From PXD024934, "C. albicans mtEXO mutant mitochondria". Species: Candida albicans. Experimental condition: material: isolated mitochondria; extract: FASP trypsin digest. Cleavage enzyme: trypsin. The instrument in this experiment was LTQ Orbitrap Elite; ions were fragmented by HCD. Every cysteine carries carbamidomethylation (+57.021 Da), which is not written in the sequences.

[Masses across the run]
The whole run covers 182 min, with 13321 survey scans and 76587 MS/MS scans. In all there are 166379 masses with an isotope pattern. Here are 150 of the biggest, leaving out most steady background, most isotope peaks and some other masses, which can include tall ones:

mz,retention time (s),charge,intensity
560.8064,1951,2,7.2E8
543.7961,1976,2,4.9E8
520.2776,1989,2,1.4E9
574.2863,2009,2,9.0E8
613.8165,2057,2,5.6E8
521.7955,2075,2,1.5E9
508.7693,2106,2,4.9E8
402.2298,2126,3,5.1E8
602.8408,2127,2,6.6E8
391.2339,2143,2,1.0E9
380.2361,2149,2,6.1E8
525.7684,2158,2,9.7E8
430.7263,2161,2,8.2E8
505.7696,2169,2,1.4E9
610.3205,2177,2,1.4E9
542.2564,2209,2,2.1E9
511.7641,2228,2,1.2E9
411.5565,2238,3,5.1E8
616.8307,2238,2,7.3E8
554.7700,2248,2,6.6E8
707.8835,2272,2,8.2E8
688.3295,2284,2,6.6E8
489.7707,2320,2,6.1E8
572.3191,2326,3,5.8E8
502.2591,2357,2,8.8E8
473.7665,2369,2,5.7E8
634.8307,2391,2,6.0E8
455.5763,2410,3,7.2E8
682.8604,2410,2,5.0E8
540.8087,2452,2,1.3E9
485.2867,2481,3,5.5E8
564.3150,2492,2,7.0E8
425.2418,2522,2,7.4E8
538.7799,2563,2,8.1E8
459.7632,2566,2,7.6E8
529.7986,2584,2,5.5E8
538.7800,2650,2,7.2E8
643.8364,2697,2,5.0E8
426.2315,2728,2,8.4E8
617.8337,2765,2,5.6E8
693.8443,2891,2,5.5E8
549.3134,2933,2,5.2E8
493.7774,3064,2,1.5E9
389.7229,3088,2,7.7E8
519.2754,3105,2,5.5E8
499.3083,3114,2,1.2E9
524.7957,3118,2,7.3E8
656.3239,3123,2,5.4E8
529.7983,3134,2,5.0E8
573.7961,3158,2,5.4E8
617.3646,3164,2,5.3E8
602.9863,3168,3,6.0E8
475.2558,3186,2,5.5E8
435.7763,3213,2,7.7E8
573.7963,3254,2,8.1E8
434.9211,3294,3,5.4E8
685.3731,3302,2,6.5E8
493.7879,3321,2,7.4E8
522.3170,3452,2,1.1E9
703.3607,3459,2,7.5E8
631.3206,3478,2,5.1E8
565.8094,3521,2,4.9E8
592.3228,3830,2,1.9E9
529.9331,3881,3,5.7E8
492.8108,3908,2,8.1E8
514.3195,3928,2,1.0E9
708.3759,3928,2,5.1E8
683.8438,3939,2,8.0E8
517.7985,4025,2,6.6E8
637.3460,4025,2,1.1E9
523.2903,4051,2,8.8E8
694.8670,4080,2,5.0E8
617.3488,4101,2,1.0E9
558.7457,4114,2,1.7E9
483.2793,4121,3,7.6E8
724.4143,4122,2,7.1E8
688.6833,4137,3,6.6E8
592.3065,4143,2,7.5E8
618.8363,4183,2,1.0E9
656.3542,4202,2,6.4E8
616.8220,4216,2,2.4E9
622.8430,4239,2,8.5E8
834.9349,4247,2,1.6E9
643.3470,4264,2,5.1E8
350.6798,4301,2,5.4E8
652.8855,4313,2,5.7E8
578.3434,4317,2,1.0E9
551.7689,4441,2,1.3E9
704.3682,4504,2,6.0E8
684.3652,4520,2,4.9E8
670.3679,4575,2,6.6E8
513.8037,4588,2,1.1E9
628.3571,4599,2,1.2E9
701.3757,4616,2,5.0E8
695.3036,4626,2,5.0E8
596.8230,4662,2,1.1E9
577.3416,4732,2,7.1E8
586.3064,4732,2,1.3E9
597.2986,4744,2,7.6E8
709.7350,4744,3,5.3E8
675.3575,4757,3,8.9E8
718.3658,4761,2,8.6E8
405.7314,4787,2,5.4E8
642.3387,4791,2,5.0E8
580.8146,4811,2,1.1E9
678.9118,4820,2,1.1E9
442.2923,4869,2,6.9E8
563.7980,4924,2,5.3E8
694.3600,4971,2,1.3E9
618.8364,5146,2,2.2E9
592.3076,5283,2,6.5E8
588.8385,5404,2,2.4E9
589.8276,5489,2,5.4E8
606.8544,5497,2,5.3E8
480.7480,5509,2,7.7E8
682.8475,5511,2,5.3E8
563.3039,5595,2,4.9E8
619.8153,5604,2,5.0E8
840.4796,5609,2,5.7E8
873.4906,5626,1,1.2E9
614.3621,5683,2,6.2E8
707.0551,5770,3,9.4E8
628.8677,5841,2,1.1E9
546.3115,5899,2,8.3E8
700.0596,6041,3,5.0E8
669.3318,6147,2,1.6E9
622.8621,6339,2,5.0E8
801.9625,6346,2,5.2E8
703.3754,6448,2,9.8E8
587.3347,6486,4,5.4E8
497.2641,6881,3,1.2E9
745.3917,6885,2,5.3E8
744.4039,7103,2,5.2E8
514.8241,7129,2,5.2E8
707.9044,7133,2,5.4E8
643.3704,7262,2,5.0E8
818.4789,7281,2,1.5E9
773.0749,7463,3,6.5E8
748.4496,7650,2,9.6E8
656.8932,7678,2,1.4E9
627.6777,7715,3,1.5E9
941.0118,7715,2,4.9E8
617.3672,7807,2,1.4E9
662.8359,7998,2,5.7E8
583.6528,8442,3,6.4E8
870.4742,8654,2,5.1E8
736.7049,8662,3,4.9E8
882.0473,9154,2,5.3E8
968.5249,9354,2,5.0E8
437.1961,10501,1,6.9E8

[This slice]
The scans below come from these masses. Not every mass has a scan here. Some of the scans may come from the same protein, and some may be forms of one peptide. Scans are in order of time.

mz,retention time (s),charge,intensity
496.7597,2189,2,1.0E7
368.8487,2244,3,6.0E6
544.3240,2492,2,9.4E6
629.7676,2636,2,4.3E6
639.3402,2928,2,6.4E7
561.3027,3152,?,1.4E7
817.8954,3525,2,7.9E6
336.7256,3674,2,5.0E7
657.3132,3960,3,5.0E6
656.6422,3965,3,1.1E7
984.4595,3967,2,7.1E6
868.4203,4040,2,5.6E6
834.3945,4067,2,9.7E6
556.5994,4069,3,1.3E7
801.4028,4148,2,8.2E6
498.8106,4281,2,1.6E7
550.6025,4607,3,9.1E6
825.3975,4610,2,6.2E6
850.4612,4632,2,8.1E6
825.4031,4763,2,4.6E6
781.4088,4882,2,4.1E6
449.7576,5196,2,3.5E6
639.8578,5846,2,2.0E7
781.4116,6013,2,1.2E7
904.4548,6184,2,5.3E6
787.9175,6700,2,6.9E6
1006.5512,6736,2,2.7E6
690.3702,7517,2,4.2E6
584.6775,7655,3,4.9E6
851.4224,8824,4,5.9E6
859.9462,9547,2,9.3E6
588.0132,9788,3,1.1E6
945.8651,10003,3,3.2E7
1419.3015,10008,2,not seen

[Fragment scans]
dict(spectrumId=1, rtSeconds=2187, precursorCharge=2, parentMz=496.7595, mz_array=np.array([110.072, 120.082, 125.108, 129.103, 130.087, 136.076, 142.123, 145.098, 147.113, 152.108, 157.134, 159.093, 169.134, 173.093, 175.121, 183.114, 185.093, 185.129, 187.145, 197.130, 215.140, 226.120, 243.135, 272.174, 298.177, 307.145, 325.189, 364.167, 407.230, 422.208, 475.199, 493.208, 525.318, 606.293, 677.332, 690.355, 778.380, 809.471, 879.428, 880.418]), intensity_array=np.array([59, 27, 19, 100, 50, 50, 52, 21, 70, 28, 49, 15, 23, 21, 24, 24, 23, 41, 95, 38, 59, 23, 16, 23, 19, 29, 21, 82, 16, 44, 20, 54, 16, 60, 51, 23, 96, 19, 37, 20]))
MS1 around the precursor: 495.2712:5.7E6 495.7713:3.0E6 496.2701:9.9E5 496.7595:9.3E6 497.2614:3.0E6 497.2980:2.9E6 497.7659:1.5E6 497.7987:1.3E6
Peak assignments: 129.10 -> y1-H2O, 778.38 -> y7, 187.15 -> a2, 364.17 -> y3, 147.11 -> y1, 606.29 -> y5, 215.14 -> b2, 493.21 -> y4, 677.33 -> y6, 130.09 -> y1-NH3, 157.13 -> internal-AL-CO, 185.13 -> internal-AL, 197.13 -> b2-H2O, 879.43 -> y8, 307.15 -> y2, 145.10 -> internal-TA-CO, 173.09 -> internal-TA, 475.20 -> y4-H2O, 298.18 -> b3-H2O, 243.14 -> internal-LE
Best hit: LTTALEGCK - 99%

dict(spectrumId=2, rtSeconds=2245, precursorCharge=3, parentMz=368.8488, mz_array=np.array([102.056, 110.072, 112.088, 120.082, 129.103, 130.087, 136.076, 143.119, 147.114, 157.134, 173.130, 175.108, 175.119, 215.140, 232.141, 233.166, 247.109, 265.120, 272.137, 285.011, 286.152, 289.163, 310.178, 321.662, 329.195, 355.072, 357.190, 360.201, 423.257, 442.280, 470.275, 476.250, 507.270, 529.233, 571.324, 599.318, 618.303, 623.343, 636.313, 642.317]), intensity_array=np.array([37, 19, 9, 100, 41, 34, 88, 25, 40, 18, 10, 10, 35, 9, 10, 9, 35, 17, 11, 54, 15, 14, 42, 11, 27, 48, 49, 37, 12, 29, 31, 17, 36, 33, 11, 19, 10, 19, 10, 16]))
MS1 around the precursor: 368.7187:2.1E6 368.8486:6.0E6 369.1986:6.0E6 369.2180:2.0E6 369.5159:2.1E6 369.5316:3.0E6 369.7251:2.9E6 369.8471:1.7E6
Peak assignments: 136.08 -> immonium Y, 102.06 -> a1, 175.12 -> y1, 529.23 -> y4, 110.07 -> immonium H, 265.12 -> y4++, 642.32 -> y5, 321.66 -> y5++, 232.14 -> y2, 112.09 -> immonium R-NH3
Best hit: EYGLICHGR - 99%
Looks chimeric with: REAIEFANR, charge 3, m/z 369.20; its peaks: 286.15 -> b2, 289.16 -> y2, 357.19 -> b3, 360.20 -> y3, 470.28 -> b4, 507.27 -> y4, 599.32 -> b5, 636.31 -> y5

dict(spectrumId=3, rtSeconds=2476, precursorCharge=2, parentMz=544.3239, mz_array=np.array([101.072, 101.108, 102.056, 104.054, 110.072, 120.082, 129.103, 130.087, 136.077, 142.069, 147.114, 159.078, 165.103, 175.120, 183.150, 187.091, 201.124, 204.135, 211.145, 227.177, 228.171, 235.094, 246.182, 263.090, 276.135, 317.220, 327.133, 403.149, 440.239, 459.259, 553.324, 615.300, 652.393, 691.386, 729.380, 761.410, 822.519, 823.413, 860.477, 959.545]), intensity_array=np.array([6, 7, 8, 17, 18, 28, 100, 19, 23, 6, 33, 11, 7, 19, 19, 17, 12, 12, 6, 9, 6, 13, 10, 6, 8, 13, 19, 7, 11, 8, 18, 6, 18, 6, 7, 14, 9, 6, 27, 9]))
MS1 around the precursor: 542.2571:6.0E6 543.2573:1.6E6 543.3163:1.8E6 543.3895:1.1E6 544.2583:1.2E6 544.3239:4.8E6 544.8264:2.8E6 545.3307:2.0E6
Peak assignments: 129.10 -> y1-H2O, 147.11 -> y1, 860.48 -> y8, 130.09 -> y1-NH3, 761.41 -> y7, 246.18 -> y2, 959.55 -> y9, 102.06 -> immonium E, 403.15 -> internal-SAED, 729.38 -> b7, 101.11 -> a1, 228.17 -> b2, 211.15 -> b2-NH3
Best hit: KVVSAEDIVK - 99%

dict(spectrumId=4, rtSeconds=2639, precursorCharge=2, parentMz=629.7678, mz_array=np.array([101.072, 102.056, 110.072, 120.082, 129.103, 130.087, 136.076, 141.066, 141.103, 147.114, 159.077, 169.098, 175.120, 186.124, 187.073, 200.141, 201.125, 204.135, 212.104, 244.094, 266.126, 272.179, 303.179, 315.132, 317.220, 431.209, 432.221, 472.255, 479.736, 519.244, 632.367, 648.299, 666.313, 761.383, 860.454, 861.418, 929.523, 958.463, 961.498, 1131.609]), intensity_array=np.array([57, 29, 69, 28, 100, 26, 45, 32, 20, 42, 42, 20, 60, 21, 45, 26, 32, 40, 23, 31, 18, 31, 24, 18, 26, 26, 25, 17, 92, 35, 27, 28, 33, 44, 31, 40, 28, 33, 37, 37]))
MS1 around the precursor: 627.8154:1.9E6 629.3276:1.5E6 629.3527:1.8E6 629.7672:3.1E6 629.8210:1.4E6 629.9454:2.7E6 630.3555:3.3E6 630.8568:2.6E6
Peak assignments: 129.10 -> y1-H2O, 101.07 -> immonium Q, 187.07 -> b2, 136.08 -> immonium Y, 159.08 -> a2, 147.11 -> y1, 519.24 -> y5, 666.31 -> y6, 244.09 -> internal-GGE, 102.06 -> immonium E, 648.30 -> y6-H2O, 120.08 -> immonium F, 130.09 -> y1-NH3, 315.13 -> b3
Best hit: GEQDYFGGEEK - 99%

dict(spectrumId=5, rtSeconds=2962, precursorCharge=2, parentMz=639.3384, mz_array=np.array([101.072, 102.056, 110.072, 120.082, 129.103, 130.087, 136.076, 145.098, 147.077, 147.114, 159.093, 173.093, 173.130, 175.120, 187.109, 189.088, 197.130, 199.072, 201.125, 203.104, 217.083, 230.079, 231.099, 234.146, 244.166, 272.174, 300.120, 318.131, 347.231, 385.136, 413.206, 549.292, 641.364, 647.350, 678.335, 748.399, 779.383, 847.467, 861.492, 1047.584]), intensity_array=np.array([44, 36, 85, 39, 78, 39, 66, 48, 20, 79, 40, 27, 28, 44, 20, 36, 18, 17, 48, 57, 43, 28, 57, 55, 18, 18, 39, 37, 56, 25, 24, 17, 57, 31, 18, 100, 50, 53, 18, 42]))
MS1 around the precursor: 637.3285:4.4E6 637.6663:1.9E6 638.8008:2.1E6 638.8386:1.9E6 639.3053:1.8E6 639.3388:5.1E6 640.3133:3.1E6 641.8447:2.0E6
Peak assignments: 748.40 -> y7, 231.10 -> b2, 203.10 -> a2, 847.47 -> y8, 175.12 -> y1, 101.07 -> immonium Q, 1047.58 -> y10, 300.12 -> b3-H2O, 318.13 -> b3, 102.06 -> immonium E, 647.35 -> y6, 413.21 -> b4-H2O
Best hit: TESLVTSGQISR - 90%

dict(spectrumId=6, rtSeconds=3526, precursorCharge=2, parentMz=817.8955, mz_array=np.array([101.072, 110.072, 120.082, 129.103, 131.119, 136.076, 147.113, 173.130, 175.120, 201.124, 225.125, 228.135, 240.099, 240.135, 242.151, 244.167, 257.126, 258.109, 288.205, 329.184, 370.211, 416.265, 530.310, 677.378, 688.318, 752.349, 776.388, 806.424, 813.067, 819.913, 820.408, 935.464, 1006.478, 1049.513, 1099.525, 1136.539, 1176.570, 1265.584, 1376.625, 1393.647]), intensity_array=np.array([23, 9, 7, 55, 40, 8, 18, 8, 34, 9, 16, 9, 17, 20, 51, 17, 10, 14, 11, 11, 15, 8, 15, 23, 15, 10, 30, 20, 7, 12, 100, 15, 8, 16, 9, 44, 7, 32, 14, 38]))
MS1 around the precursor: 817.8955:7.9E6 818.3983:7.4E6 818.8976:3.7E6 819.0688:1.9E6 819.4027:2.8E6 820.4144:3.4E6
Peak assignments: 242.15 -> b2, 1136.54 -> y9, 1393.65 -> y11, 175.12 -> y1, 1265.58 -> y10, 101.07 -> immonium Q, 677.38 -> y5, 806.42 -> y6, 240.10 -> internal-QE-H2O, 225.13 -> b2-NH3, 1049.51 -> y8, 935.46 -> y7, 688.32 -> y11-H2O++, 530.31 -> y4, 370.21 -> b3, 1376.63 -> y11-NH3, 258.11 -> internal-QE, 288.21 -> y2, 257.13 -> internal-QQ, 752.35 -> y12-H2O++, 416.27 -> y3, 120.08 -> immonium F
Best hit: LQQESNEEFNQLR - 99%

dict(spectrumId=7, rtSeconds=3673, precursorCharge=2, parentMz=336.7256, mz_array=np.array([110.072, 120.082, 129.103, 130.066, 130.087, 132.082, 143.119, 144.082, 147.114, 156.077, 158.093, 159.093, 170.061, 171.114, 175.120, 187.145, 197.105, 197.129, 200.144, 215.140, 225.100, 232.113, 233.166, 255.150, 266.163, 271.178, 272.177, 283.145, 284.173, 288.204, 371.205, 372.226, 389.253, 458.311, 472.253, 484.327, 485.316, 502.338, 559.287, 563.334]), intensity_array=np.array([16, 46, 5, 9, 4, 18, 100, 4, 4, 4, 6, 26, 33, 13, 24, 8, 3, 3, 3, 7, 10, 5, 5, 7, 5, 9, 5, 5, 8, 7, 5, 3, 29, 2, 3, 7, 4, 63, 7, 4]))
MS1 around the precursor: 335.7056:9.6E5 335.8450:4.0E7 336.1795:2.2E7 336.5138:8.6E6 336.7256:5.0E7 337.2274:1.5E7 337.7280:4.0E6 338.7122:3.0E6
Peak assignments: no assignments
Best hit: no reliable match

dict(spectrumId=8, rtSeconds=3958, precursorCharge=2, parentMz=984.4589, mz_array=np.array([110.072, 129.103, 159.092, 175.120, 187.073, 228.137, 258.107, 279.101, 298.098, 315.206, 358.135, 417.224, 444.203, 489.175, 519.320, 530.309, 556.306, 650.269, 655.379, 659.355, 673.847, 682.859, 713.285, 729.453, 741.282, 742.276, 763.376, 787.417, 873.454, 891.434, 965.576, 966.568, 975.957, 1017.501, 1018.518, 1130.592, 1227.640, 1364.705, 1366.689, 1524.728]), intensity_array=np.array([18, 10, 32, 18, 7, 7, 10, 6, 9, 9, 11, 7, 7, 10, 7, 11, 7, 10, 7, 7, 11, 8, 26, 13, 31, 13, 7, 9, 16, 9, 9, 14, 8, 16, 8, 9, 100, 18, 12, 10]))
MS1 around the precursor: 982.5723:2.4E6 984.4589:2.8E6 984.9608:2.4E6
Peak assignments: 1227.64 -> y10, 159.09 -> immonium W, 741.28 -> b6, 713.29 -> a6, 110.07 -> immonium H, 175.12 -> y1, 1364.71 -> y11, 1017.50 -> y8, 673.85 -> y11-H2O++, 530.31 -> y4, 1524.73 -> y12, 258.11 -> b3, 298.10 -> internal-CH, 787.42 -> y6, 891.43 -> y14++, 1130.59 -> y9, 682.86 -> y11++, 975.96 -> p-NH3++, 417.22 -> y3, 187.07 -> b2, 659.36 -> y5
Best hit: GEAWCHPITEQEIQNR - 99%

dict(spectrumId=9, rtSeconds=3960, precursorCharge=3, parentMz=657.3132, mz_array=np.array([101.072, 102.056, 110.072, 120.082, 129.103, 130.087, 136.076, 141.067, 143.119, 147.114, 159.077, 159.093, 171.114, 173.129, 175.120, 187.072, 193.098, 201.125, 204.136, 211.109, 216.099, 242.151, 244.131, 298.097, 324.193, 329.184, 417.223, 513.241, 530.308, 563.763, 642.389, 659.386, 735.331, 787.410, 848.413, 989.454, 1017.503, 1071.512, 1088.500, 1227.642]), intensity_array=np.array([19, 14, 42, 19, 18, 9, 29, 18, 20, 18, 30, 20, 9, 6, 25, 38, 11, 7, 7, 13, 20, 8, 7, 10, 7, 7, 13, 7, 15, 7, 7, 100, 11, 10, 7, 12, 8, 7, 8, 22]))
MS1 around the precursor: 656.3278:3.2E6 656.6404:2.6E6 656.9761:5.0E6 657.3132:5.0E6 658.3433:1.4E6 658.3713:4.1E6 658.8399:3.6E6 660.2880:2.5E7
Peak assignments: 110.07 -> immonium H, 187.07 -> b2, 159.08 -> a2, 175.12 -> y1, 1227.64 -> y10, 159.09 -> immonium W, 101.07 -> immonium Q, 530.31 -> y4, 102.06 -> immonium E, 417.22 -> y3, 787.41 -> y6, 1017.50 -> y8
Best hit: GEAWCHPITEQEIQNR via the M+2 peak - 90%

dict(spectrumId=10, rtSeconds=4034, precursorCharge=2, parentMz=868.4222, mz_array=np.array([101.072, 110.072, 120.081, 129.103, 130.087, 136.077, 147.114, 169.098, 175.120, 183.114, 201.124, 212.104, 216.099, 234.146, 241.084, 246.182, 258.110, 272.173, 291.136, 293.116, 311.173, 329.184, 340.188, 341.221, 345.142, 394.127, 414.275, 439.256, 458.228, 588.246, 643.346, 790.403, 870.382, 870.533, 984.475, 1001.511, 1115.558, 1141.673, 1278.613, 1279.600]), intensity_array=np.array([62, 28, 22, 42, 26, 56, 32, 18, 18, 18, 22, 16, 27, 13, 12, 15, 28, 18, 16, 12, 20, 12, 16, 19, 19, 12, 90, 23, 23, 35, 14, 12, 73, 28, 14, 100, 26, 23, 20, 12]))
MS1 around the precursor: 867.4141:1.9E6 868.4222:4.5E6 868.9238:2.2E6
Peak assignments: 1001.51 -> y9, 414.28 -> y4, 101.07 -> immonium Q, 136.08 -> immonium Y, 129.10 -> y1-H2O, 588.25 -> internal-PNFND, 147.11 -> y1, 258.11 -> internal-QE, 216.10 -> internal-SQ, 1115.56 -> y10, 130.09 -> y1-NH3, 458.23 -> b4, 120.08 -> immonium F, 201.12 -> b2, 1278.61 -> y11, 311.17 -> b3-H2O, 345.14 -> internal-SQE, 169.10 -> internal-PA, 183.11 -> b2-H2O, 212.10 -> internal-NP, 246.18 -> y2, 643.35 -> y6, 293.12 -> internal-EY, 329.18 -> b3
Best hit: LSQEYNPNFNDPAVK - 99%

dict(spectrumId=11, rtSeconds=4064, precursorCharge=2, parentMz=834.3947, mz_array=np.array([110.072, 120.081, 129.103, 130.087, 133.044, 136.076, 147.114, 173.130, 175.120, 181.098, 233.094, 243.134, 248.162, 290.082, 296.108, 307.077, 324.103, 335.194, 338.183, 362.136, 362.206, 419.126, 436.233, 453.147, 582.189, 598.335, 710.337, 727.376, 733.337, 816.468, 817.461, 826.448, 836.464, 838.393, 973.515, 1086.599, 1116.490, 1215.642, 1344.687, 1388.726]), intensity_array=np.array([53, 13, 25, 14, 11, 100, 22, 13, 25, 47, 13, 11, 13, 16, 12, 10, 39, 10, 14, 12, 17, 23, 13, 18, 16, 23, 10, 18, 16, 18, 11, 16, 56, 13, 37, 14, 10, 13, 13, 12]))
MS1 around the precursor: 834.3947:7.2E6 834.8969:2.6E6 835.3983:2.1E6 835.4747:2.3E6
Peak assignments: 136.08 -> immonium Y, 110.07 -> immonium H, 324.10 -> b2, 973.52 -> y8, 129.10 -> y1-H2O, 598.34 -> y5, 419.13 -> internal-CEE, 147.11 -> y1, 453.15 -> b3, 727.38 -> y6, 362.21 -> y3, 582.19 -> b4, 826.45 -> y7, 290.08 -> internal-CE, 1086.60 -> y9, 130.09 -> y1-NH3, 248.16 -> y2, 1344.69 -> y11, 120.08 -> immonium F, 1215.64 -> y10, 296.11 -> a2, 133.04 -> immonium C(cam), 243.13 -> internal-EI
Best hit: YCEEIFVEHVNTK - 99%

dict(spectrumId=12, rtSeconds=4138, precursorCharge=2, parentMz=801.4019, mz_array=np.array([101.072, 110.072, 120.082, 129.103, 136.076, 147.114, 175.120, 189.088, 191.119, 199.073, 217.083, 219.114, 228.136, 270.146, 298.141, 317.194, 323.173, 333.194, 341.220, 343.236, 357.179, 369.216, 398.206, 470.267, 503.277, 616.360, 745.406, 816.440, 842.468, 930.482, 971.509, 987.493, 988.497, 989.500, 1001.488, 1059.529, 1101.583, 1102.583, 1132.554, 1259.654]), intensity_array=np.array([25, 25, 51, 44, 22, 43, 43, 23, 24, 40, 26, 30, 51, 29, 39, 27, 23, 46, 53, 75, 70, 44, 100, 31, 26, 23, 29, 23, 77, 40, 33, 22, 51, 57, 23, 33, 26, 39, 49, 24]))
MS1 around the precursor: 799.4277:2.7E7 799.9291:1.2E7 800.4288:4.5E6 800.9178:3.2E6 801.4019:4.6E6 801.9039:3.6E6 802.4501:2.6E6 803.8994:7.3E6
Peak assignments: 842.47 -> y8, 343.24 -> y3, 129.10 -> y1-H2O, 147.11 -> y1, 199.07 -> b2-H2O, 298.14 -> b3-H2O, 971.51 -> y9, 745.41 -> y7, 217.08 -> b2, 189.09 -> a2
Best hit: ESVSDIEPSSEVPVK - 90%

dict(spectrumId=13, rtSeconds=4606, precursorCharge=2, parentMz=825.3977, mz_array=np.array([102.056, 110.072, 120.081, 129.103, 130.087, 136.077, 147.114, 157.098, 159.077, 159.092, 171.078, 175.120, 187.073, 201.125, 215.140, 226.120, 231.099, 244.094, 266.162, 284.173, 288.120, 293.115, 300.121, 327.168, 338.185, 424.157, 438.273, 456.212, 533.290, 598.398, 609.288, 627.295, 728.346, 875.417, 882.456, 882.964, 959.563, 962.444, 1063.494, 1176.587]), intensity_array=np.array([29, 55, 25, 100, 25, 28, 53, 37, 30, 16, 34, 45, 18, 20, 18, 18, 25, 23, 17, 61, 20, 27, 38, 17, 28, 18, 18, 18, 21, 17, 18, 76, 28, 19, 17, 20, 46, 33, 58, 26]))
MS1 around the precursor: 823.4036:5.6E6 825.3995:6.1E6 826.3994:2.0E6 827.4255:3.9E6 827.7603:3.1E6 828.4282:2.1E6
Peak assignments: 129.10 -> a2, 627.30 -> y5, 284.17 -> y2, 1063.49 -> y9, 110.07 -> immonium H, 147.11 -> y1, 157.10 -> b2, 962.44 -> y8, 102.06 -> immonium E, 728.35 -> y6, 1176.59 -> y10, 231.10 -> internal-TE, 120.08 -> immonium F, 130.09 -> y1-NH3, 875.42 -> y7, 609.29 -> y5-H2O, 456.21 -> b5-H2O, 215.14 -> internal-IT, 226.12 -> b3-H2O, 327.17 -> b4-H2O, 266.16 -> y2-H2O
Best hit: GVSTEITSFTPMDHK - 99%

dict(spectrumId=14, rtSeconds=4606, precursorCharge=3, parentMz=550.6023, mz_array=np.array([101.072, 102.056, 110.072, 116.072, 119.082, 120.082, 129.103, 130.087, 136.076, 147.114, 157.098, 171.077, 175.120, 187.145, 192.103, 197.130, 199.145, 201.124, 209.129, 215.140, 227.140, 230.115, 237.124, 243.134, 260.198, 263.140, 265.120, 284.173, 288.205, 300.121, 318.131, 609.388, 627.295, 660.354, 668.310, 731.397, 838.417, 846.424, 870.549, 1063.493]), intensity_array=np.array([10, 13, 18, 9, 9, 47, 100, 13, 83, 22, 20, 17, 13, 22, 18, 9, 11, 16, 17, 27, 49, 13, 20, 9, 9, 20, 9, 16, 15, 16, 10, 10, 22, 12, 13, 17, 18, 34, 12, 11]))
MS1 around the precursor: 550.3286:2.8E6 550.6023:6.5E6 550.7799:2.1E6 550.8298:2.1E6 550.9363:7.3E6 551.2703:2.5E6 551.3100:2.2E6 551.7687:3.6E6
Same neutral mass as scan 13, in a different charge state and at about the same time. Recurring here: that scan's b2, y1, y2, y5 and y9.
Peak assignments: 129.10 -> a2, 120.08 -> immonium F, 147.11 -> y1, 627.30 -> y5, 157.10 -> b2, 110.07 -> immonium H, 284.17 -> y2, 300.12 -> internal-STE-H2O, 130.09 -> y1-NH3, 102.06 -> immonium E, 1063.49 -> y9, 318.13 -> internal-STE
Best hit: GVSTEITSFTPMDHK - 90%

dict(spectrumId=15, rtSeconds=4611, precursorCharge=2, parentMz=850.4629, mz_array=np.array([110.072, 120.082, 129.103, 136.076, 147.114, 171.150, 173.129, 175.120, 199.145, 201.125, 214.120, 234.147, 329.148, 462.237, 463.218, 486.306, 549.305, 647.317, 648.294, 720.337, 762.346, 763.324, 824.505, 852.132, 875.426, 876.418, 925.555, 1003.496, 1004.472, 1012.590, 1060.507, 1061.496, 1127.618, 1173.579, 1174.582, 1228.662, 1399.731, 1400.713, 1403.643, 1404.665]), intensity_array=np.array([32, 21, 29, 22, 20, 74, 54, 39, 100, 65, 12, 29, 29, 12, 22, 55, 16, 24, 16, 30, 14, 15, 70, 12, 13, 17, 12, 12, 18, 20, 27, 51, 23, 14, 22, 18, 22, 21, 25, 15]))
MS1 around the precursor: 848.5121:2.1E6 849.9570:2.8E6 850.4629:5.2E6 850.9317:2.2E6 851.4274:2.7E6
Peak assignments: 824.51 -> y7, 201.13 -> b2, 486.31 -> y4, 173.13 -> a2, 175.12 -> y1, 1127.62 -> y10, 1399.73 -> y13, 1012.59 -> y9, 1228.66 -> y11, 875.43 -> b9, 925.56 -> y8
Best hit: SLVGNTDSTPLQPTIR via the M+1 peak - 99%

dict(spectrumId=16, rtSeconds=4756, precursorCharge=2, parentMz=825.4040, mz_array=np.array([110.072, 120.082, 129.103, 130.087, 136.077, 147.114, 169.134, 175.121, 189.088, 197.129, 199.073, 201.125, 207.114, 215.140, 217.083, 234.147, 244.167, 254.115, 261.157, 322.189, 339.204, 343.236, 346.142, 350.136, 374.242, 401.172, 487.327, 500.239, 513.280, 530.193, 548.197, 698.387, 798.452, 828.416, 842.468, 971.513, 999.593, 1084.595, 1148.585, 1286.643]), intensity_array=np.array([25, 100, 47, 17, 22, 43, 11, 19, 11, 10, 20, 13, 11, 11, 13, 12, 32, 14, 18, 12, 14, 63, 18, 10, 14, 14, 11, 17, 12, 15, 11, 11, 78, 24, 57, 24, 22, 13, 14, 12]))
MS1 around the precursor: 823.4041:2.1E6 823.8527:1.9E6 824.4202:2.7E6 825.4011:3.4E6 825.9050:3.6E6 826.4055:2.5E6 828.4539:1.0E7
Peak assignments: 120.08 -> immonium F, 343.24 -> y3, 842.47 -> y8, 129.10 -> y1-H2O, 147.11 -> y1, 971.51 -> y9, 199.07 -> b2-H2O, 346.14 -> b3-H2O, 130.09 -> y1-NH3, 500.24 -> internal-PSSEV, 401.17 -> internal-EPSS, 217.08 -> b2, 1084.60 -> y10, 1286.64 -> y12, 548.20 -> b5-H2O, 189.09 -> a2, 169.13 -> internal-VP-CO, 350.14 -> internal-FSD, 197.13 -> internal-VP
Best hit: ESFSDIEPSSEVPVK - 99%

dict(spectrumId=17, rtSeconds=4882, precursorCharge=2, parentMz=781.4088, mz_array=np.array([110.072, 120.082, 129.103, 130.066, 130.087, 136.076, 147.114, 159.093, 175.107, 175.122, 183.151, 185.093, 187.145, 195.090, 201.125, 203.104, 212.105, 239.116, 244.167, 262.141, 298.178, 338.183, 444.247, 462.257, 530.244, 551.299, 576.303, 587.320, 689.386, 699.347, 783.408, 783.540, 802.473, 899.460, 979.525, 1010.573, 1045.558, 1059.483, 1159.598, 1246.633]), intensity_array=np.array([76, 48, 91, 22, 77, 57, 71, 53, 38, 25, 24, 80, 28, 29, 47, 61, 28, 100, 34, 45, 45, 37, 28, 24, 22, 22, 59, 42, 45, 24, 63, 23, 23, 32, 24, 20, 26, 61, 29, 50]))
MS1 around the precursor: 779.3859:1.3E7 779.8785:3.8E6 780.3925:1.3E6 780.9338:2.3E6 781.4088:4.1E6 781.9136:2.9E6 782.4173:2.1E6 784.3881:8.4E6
Peak assignments: 129.10 -> y1-H2O, 185.09 -> b2-H2O, 130.09 -> y1-NH3, 147.11 -> y1, 203.10 -> b2, 576.30 -> y5, 1246.63 -> y11, 201.13 -> internal-LS, 298.18 -> b3-H2O, 689.39 -> y6, 262.14 -> y2, 175.11 -> a2, 1159.60 -> y10, 444.25 -> y4-H2O, 1045.56 -> y9, 462.26 -> y4, 802.47 -> y7
Best hit: TTLSNDQLINSIDK - 99%

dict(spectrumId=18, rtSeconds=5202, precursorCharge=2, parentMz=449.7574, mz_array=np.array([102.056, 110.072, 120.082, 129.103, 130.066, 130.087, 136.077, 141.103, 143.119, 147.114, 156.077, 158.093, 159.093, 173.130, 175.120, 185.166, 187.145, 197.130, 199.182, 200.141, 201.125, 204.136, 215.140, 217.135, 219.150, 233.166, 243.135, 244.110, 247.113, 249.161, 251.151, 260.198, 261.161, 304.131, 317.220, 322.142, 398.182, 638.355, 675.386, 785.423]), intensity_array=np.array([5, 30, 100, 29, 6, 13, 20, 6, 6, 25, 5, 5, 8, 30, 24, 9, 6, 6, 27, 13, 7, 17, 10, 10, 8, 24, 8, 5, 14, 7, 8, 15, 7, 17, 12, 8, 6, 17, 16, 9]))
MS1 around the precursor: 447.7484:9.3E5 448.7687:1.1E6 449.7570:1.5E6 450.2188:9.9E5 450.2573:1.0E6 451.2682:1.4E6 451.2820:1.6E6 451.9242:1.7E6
Peak assignments: 120.08 -> immonium F, 129.10 -> y1-H2O, 147.11 -> y1, 233.17 -> a2, 204.14 -> y2, 304.13 -> internal-FSS-H2O, 638.36 -> y6, 130.09 -> y1-NH3, 317.22 -> y3, 785.42 -> y7, 322.14 -> internal-FSS, 261.16 -> b2
Best hit: IFSSFLGK - 99%

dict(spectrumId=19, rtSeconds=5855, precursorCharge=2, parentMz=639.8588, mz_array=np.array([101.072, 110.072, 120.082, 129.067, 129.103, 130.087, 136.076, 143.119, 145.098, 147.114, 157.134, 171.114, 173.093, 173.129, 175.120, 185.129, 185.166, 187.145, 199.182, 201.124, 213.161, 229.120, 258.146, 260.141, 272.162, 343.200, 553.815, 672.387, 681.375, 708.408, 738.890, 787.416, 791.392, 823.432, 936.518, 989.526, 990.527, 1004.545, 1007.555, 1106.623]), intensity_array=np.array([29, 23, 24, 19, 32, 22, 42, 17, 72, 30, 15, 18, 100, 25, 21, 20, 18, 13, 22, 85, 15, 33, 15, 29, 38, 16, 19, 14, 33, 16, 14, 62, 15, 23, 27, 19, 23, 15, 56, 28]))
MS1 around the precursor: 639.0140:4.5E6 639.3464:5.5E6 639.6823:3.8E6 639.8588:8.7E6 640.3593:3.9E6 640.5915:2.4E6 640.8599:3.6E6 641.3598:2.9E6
Peak assignments: 129.10 -> y1-H2O, 147.11 -> y1, 101.07 -> immonium Q, 120.08 -> immonium F, 130.09 -> y1-NH3, 185.13 -> b2, 1004.55 -> b9, 258.15 -> y2-NH3, 157.13 -> a2
Best hit: ALEKFKEASQK - 45%

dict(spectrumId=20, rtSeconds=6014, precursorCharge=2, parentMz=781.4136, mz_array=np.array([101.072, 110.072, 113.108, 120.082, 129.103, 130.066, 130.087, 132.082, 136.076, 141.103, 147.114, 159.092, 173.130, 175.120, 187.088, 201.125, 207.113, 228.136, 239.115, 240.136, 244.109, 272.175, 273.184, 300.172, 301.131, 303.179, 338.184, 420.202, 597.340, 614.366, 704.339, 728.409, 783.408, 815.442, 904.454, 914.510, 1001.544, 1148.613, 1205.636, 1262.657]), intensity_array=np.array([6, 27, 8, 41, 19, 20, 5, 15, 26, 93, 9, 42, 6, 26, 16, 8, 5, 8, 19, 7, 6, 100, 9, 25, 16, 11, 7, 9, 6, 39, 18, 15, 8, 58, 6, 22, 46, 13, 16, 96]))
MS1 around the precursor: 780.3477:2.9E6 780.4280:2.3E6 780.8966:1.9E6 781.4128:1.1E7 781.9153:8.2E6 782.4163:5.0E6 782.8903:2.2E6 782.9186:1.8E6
Peak assignments: 272.18 -> y2, 1262.66 -> y11, 159.09 -> immonium W, 120.08 -> immonium F, 614.37 -> y5, 175.12 -> y1, 300.17 -> b2, 1205.64 -> y10, 597.34 -> y5-NH3, 101.07 -> immonium Q
Best hit: WLGLFSEN[+0.9840]QITPR - 55% or WLGLFSENQITPR via the M+1 peak - 5%
Deamidation and a 13C precursor both add about 1 Da.

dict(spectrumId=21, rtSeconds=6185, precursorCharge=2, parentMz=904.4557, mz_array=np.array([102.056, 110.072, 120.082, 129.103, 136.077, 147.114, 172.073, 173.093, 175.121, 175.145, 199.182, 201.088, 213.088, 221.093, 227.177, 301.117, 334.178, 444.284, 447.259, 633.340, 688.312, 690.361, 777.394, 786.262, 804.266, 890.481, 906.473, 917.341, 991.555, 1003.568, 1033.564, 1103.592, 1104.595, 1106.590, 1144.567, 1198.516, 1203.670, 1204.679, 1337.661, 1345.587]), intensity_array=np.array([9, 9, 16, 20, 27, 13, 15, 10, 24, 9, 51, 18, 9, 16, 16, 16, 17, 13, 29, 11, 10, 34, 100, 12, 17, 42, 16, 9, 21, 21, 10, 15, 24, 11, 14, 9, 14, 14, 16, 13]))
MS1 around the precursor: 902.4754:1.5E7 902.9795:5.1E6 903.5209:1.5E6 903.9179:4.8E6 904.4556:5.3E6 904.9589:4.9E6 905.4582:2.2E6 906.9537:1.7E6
Peak assignments: 199.18 -> a2, 447.26 -> y4-NH3, 991.56 -> y9, 129.10 -> y1-H2O, 227.18 -> b2, 120.08 -> immonium F, 147.11 -> y1, 1106.59 -> y10, 102.06 -> immonium E
Best hit: LIGSESDDPSTLEVAFK - 90%

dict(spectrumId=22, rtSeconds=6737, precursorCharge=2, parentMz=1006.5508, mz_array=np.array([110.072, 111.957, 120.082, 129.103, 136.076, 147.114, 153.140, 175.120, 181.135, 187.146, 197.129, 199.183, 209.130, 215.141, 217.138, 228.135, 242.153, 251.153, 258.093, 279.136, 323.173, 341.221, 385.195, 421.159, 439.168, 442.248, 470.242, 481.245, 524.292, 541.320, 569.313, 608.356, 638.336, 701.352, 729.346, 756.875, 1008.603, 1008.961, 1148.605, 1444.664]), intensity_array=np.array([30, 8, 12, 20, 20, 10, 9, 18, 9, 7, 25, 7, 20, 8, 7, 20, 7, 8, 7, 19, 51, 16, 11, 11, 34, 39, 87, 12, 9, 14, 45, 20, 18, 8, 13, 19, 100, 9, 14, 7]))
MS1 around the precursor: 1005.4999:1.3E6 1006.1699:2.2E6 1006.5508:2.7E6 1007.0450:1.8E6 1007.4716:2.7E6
Peak assignments: 110.07 -> immonium H, 228.14 -> b2, 136.08 -> immonium Y, 129.10 -> y1-H2O, 341.22 -> b3, 481.25 -> y4, 147.11 -> y1
Best hit: INLLHSVAQDDVLIGNYK - 60%

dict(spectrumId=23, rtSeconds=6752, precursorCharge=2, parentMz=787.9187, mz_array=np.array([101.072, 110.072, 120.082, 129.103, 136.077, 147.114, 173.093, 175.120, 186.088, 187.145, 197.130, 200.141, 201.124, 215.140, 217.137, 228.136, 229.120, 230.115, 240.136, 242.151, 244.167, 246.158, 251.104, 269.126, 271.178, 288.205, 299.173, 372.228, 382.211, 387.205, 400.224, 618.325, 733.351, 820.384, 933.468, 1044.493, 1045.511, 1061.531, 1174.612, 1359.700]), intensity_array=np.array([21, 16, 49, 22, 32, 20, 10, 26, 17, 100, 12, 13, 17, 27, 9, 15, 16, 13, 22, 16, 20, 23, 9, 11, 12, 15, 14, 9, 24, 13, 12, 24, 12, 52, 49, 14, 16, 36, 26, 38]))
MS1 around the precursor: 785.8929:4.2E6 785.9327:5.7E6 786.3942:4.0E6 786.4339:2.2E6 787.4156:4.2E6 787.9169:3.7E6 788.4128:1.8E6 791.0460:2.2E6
Peak assignments: no assignments
Best hit: no confident match

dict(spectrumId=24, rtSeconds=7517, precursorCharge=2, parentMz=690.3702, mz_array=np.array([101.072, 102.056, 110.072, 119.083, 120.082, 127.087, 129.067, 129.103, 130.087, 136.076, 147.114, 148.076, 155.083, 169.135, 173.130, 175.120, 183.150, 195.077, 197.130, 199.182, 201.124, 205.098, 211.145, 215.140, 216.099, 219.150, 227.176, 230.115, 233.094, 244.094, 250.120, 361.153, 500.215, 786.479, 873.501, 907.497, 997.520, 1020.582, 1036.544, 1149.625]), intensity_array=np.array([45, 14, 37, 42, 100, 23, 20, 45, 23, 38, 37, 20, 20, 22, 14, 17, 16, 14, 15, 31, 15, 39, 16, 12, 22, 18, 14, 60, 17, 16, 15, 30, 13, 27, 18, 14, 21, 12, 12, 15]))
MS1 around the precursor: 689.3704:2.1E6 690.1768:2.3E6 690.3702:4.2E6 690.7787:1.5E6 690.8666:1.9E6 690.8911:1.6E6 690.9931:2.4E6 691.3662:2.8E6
Peak assignments: 120.08 -> immonium F, 230.12 -> b2, 129.10 -> y1-H2O, 101.07 -> immonium Q, 147.11 -> y1, 130.09 -> y1-NH3, 1149.63 -> y10, 907.50 -> y8, 102.06 -> immonium E, 1036.54 -> y9
Best hit: TQLESFINDALK via the M+1 peak - 85%

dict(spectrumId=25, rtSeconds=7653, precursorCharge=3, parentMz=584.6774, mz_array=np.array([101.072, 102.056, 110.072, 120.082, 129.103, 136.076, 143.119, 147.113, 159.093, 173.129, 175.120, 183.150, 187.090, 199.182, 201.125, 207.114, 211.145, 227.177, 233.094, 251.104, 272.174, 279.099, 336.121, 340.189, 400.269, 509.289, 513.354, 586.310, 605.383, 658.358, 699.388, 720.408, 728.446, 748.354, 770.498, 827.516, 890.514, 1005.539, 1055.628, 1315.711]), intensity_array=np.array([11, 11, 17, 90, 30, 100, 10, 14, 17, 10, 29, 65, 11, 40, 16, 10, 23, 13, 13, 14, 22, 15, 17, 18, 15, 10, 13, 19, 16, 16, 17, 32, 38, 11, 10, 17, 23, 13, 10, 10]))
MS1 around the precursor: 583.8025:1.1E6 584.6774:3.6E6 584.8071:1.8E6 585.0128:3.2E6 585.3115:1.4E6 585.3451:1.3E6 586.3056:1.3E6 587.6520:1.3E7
Peak assignments: 199.18 -> a2, 728.45 -> y6, 175.12 -> y1, 272.17 -> y2, 340.19 -> internal-PIE, 827.52 -> y7, 658.36 -> y11++, 400.27 -> y3, 227.18 -> b2, 513.35 -> y4, 102.06 -> immonium E, 101.07 -> immonium Q, 509.29 -> y13+++, 1055.63 -> y9, 1315.71 -> y11
Best hit: LLPIEMDLVSQIKPR - 99%

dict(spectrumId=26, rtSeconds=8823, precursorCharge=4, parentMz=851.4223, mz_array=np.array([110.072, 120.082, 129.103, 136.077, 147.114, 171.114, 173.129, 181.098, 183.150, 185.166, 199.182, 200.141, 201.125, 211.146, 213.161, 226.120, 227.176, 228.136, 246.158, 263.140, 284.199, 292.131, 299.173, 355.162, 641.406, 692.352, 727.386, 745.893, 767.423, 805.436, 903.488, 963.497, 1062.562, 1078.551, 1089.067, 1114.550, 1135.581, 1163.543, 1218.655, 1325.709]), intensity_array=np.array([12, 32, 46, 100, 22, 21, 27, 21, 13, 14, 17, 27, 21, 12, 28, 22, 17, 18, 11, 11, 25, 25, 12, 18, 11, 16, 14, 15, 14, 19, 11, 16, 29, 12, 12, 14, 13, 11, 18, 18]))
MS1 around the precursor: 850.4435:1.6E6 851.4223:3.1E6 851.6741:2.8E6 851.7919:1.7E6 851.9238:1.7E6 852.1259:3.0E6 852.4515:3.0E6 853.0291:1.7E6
Peak assignments: 136.08 -> immonium Y, 129.10 -> y1-H2O, 292.13 -> b2, 147.11 -> y1, 805.44 -> y7, 692.35 -> y6, 299.17 -> internal-NAI
Best hit: YQEYLSNKDEDVVEDIKETNAILSELSEK via the M+1 peak - 55%

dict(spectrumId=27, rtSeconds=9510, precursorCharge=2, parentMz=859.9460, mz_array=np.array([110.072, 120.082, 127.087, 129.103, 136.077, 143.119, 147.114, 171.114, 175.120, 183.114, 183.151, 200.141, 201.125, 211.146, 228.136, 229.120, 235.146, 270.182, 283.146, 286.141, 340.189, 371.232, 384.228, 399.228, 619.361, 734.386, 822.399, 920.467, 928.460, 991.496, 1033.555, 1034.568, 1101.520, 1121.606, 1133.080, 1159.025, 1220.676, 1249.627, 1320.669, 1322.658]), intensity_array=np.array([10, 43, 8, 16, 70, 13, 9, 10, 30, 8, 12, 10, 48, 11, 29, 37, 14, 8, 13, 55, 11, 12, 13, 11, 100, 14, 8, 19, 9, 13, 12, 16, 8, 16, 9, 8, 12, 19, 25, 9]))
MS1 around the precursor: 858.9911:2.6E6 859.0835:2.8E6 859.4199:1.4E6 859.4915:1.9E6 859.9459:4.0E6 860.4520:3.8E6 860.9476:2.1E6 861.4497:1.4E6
Peak assignments: 619.36 -> y5, 286.14 -> b3, 201.13 -> a2, 120.08 -> immonium F, 229.12 -> b2, 175.12 -> y1, 1320.67 -> y11, 920.47 -> y7, 1249.63 -> y10, 734.39 -> y6, 143.12 -> internal-LG-CO, 371.23 -> a4, 1033.56 -> y8, 399.23 -> b4, 171.11 -> internal-LG
Best hit: DLGIASELWDPSFIR - 99%

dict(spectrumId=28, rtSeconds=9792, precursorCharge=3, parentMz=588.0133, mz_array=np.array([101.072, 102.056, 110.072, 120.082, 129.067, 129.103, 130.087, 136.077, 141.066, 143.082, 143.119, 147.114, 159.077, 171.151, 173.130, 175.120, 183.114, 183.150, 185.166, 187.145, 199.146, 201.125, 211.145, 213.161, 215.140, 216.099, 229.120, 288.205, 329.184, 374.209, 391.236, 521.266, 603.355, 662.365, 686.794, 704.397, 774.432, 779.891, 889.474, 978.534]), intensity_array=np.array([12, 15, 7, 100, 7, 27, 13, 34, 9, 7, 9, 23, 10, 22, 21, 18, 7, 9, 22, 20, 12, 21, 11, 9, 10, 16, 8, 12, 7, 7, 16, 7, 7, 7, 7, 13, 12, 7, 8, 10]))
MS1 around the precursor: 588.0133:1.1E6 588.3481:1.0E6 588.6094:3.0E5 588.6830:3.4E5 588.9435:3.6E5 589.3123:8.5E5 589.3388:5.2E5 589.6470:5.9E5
Peak assignments: 120.08 -> immonium F, 136.08 -> immonium Y, 129.10 -> y1-H2O, 147.11 -> y1, 185.17 -> a2, 130.09 -> y1-NH3, 704.40 -> y12++, 774.43 -> y7, 101.07 -> immonium Q, 213.16 -> b2, 374.21 -> internal-PLY, 329.18 -> internal-TVQ
Best hit: LVAAPLYFITVQALDK - 90%

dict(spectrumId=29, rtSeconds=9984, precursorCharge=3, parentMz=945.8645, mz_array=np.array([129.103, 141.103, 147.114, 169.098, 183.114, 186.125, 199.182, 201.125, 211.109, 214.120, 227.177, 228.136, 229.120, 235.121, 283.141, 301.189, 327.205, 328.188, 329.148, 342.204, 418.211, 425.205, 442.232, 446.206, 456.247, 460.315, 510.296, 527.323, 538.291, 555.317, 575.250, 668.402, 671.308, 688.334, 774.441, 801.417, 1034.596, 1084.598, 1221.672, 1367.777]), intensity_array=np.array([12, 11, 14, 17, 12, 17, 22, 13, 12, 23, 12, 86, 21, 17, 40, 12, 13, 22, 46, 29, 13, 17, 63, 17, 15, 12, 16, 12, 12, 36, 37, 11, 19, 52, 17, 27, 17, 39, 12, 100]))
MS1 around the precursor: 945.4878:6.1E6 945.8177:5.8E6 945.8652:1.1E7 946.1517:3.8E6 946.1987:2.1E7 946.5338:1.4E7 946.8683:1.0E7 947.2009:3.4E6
Peak assignments: 1367.78 -> y12, 228.14 -> b2, 442.23 -> b4, 688.33 -> internal-PANYEL, 329.15 -> internal-NVD, 283.14 -> internal-PAN, 1084.60 -> y19++, 575.25 -> internal-PANYE, 555.32 -> b5, 342.20 -> internal-DLI, 214.12 -> internal-NV, 199.18 -> internal-LI-CO, 328.19 -> internal-VDL, 229.12 -> internal-DL, 425.21 -> b4-NH3, 1034.60 -> y9, 186.13 -> internal-NV-CO, 446.21 -> internal-PANY, 774.44 -> y7, 235.12 -> internal-PH, 169.10 -> internal-PA, 147.11 -> y1, 327.21 -> b3, 201.13 -> internal-SL, 211.11 -> b2-NH3, 538.29 -> b5-NH3, 227.18 -> internal-LI, 527.32 -> a5, 183.11 -> internal-SL-H2O, 129.10 -> y1-H2O, 460.32 -> y4, 141.10 -> internal-PA-CO, 668.40 -> b6
Best hit: INVDLIPANYELIPHVFIAQDSLIK - 90%

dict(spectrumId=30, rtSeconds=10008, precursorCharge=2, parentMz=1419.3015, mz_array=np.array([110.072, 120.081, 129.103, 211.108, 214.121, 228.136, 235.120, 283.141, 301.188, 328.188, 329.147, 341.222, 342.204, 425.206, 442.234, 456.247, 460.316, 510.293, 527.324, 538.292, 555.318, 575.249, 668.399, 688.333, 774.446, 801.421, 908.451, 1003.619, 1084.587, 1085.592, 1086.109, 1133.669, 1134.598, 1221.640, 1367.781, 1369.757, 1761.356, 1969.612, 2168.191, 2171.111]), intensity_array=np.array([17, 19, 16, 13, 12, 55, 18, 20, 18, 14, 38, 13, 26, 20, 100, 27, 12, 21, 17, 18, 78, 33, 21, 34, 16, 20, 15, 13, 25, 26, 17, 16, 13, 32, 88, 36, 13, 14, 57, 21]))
Peak assignments: 442.23 -> b4, 1367.78 -> y12, 555.32 -> b5, 2168.19 -> y19, 228.14 -> b2, 329.15 -> internal-NVD, 688.33 -> internal-PANYEL, 575.25 -> internal-PANYE, 342.20 -> internal-DLI, 668.40 -> b6, 425.21 -> b4-NH3, 283.14 -> internal-PAN, 120.08 -> immonium F, 235.12 -> internal-PH, 538.29 -> b5-NH3, 527.32 -> a5, 110.07 -> immonium H, 774.45 -> y7, 1133.67 -> y10, 129.10 -> y1-H2O, 328.19 -> internal-VDL, 211.11 -> b2-NH3, 214.12 -> internal-NV, 460.32 -> y4
Best hit: INVDLIPANYELIPHVFIAQDSLIK via the M+2 peak - 90%

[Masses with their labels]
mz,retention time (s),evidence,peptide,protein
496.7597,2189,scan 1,LTTALEGCK,MGM101
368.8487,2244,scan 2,EYGLICHGR,MGM101
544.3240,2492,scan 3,KVVSAEDIVK,SUI2
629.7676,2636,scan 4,GEQDYFGGEEK,MGM101
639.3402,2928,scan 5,TESLVTSGQISR,MGM101
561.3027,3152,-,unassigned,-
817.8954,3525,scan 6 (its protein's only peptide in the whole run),LQQESNEEFNQLR,CDC47 (rests on one peptide)
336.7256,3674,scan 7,unassigned,-
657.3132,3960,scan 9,GEAWCHPITEQEIQNR via the M+2 peak,Glucosidase 2 subunit beta (A0A8H6F593)
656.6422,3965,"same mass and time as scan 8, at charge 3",GEAWCHPITEQEIQNR,Glucosidase 2 subunit beta (A0A8H6F593)
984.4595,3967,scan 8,GEAWCHPITEQEIQNR,Glucosidase 2 subunit beta (A0A8H6F593)
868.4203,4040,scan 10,LSQEYNPNFNDPAVK,Glucosidase 2 subunit beta (A0A8H6F593)
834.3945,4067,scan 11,YCEEIFVEHVNTK,MGM101
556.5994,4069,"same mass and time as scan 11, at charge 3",YCEEIFVEHVNTK,MGM101
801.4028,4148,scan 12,ESVSDIEPSSEVPVK,MGM101
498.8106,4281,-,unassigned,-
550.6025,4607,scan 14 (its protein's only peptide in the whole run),GVSTEITSFTPMDHK,Uncharacterized protein (A0A1D8PPD0) (rests on one peptide)
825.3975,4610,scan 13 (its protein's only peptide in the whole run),GVSTEITSFTPMDHK,Uncharacterized protein (A0A1D8PPD0) (rests on one peptide)
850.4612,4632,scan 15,SLVGNTDSTPLQPTIR via the M+1 peak,Glucosidase 2 subunit beta (A0A8H6F593)
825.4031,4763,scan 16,ESFSDIEPSSEVPVK,a variant or close relative of MGM101
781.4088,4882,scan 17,TTLSNDQLINSIDK,Glucosidase 2 subunit beta (A0A8H6F593)
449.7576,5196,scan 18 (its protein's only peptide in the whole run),IFSSFLGK,Protein AFG1 (A0A1D8PML6) (rests on one peptide)
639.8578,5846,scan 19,ALEKFKEASQK (only a guess),"MAK5, if the peptide is right"
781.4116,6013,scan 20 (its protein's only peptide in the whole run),WLGLFSEN[+0.9840]QITPR (uncertain),"lys9, if the peptide is right (rests on one peptide)"
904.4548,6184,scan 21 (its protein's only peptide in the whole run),LIGSESDDPSTLEVAFK,AVT7 (rests on one peptide)
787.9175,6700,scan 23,unassigned,-
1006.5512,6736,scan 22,INLLHSVAQDDVLIGNYK (uncertain),"Glucosidase 2 subunit beta (A0A8H6F593), if the peptide is right"
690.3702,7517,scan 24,TQLESFINDALK via the M+1 peak,Glucosidase 2 subunit beta (A0A8H6F593)
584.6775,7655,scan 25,LLPIEMDLVSQIKPR,MAK5
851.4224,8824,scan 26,YQEYLSNKDEDVVEDIKETNAILSELSEK via the M+1 peak (uncertain),"Glucosidase 2 subunit beta (A0A8H6F593), if the peptide is right"
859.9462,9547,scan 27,DLGIASELWDPSFIR,MGM101
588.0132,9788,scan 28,LVAAPLYFITVQALDK,SUI2
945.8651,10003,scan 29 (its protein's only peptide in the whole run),INVDLIPANYELIPHVFIAQDSLIK,IRC22-2 (rests on one peptide)
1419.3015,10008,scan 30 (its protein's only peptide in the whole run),INVDLIPANYELIPHVFIAQDSLIK via the M+2 peak,IRC22-2 (rests on one peptide)

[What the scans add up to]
- Scans 1, 2, 4, 5, 11, 12, 16 and 27: 8 peptides of Mitochondrial genome maintenance protein MGM101 (MGM101, Q5AI97) or of its close relatives.
- Scans 3 and 28: 2 peptides of Eukaryotic translation initiation factor 2 subunit alpha (SUI2, Q5AAU7). These scans cover residues 88-97 and 222-237 of its 300 residues.
- Scans 8, 9, 10, 15, 17 and 24: 5 peptides of Glucosidase 2 subunit beta (FOB64_000851, A0A8H6F593). These scans cover residues 121-132, 222-236, 273-288, 312-325 and 442-457 of its 465 residues. Scans 22 and 26 may belong here too.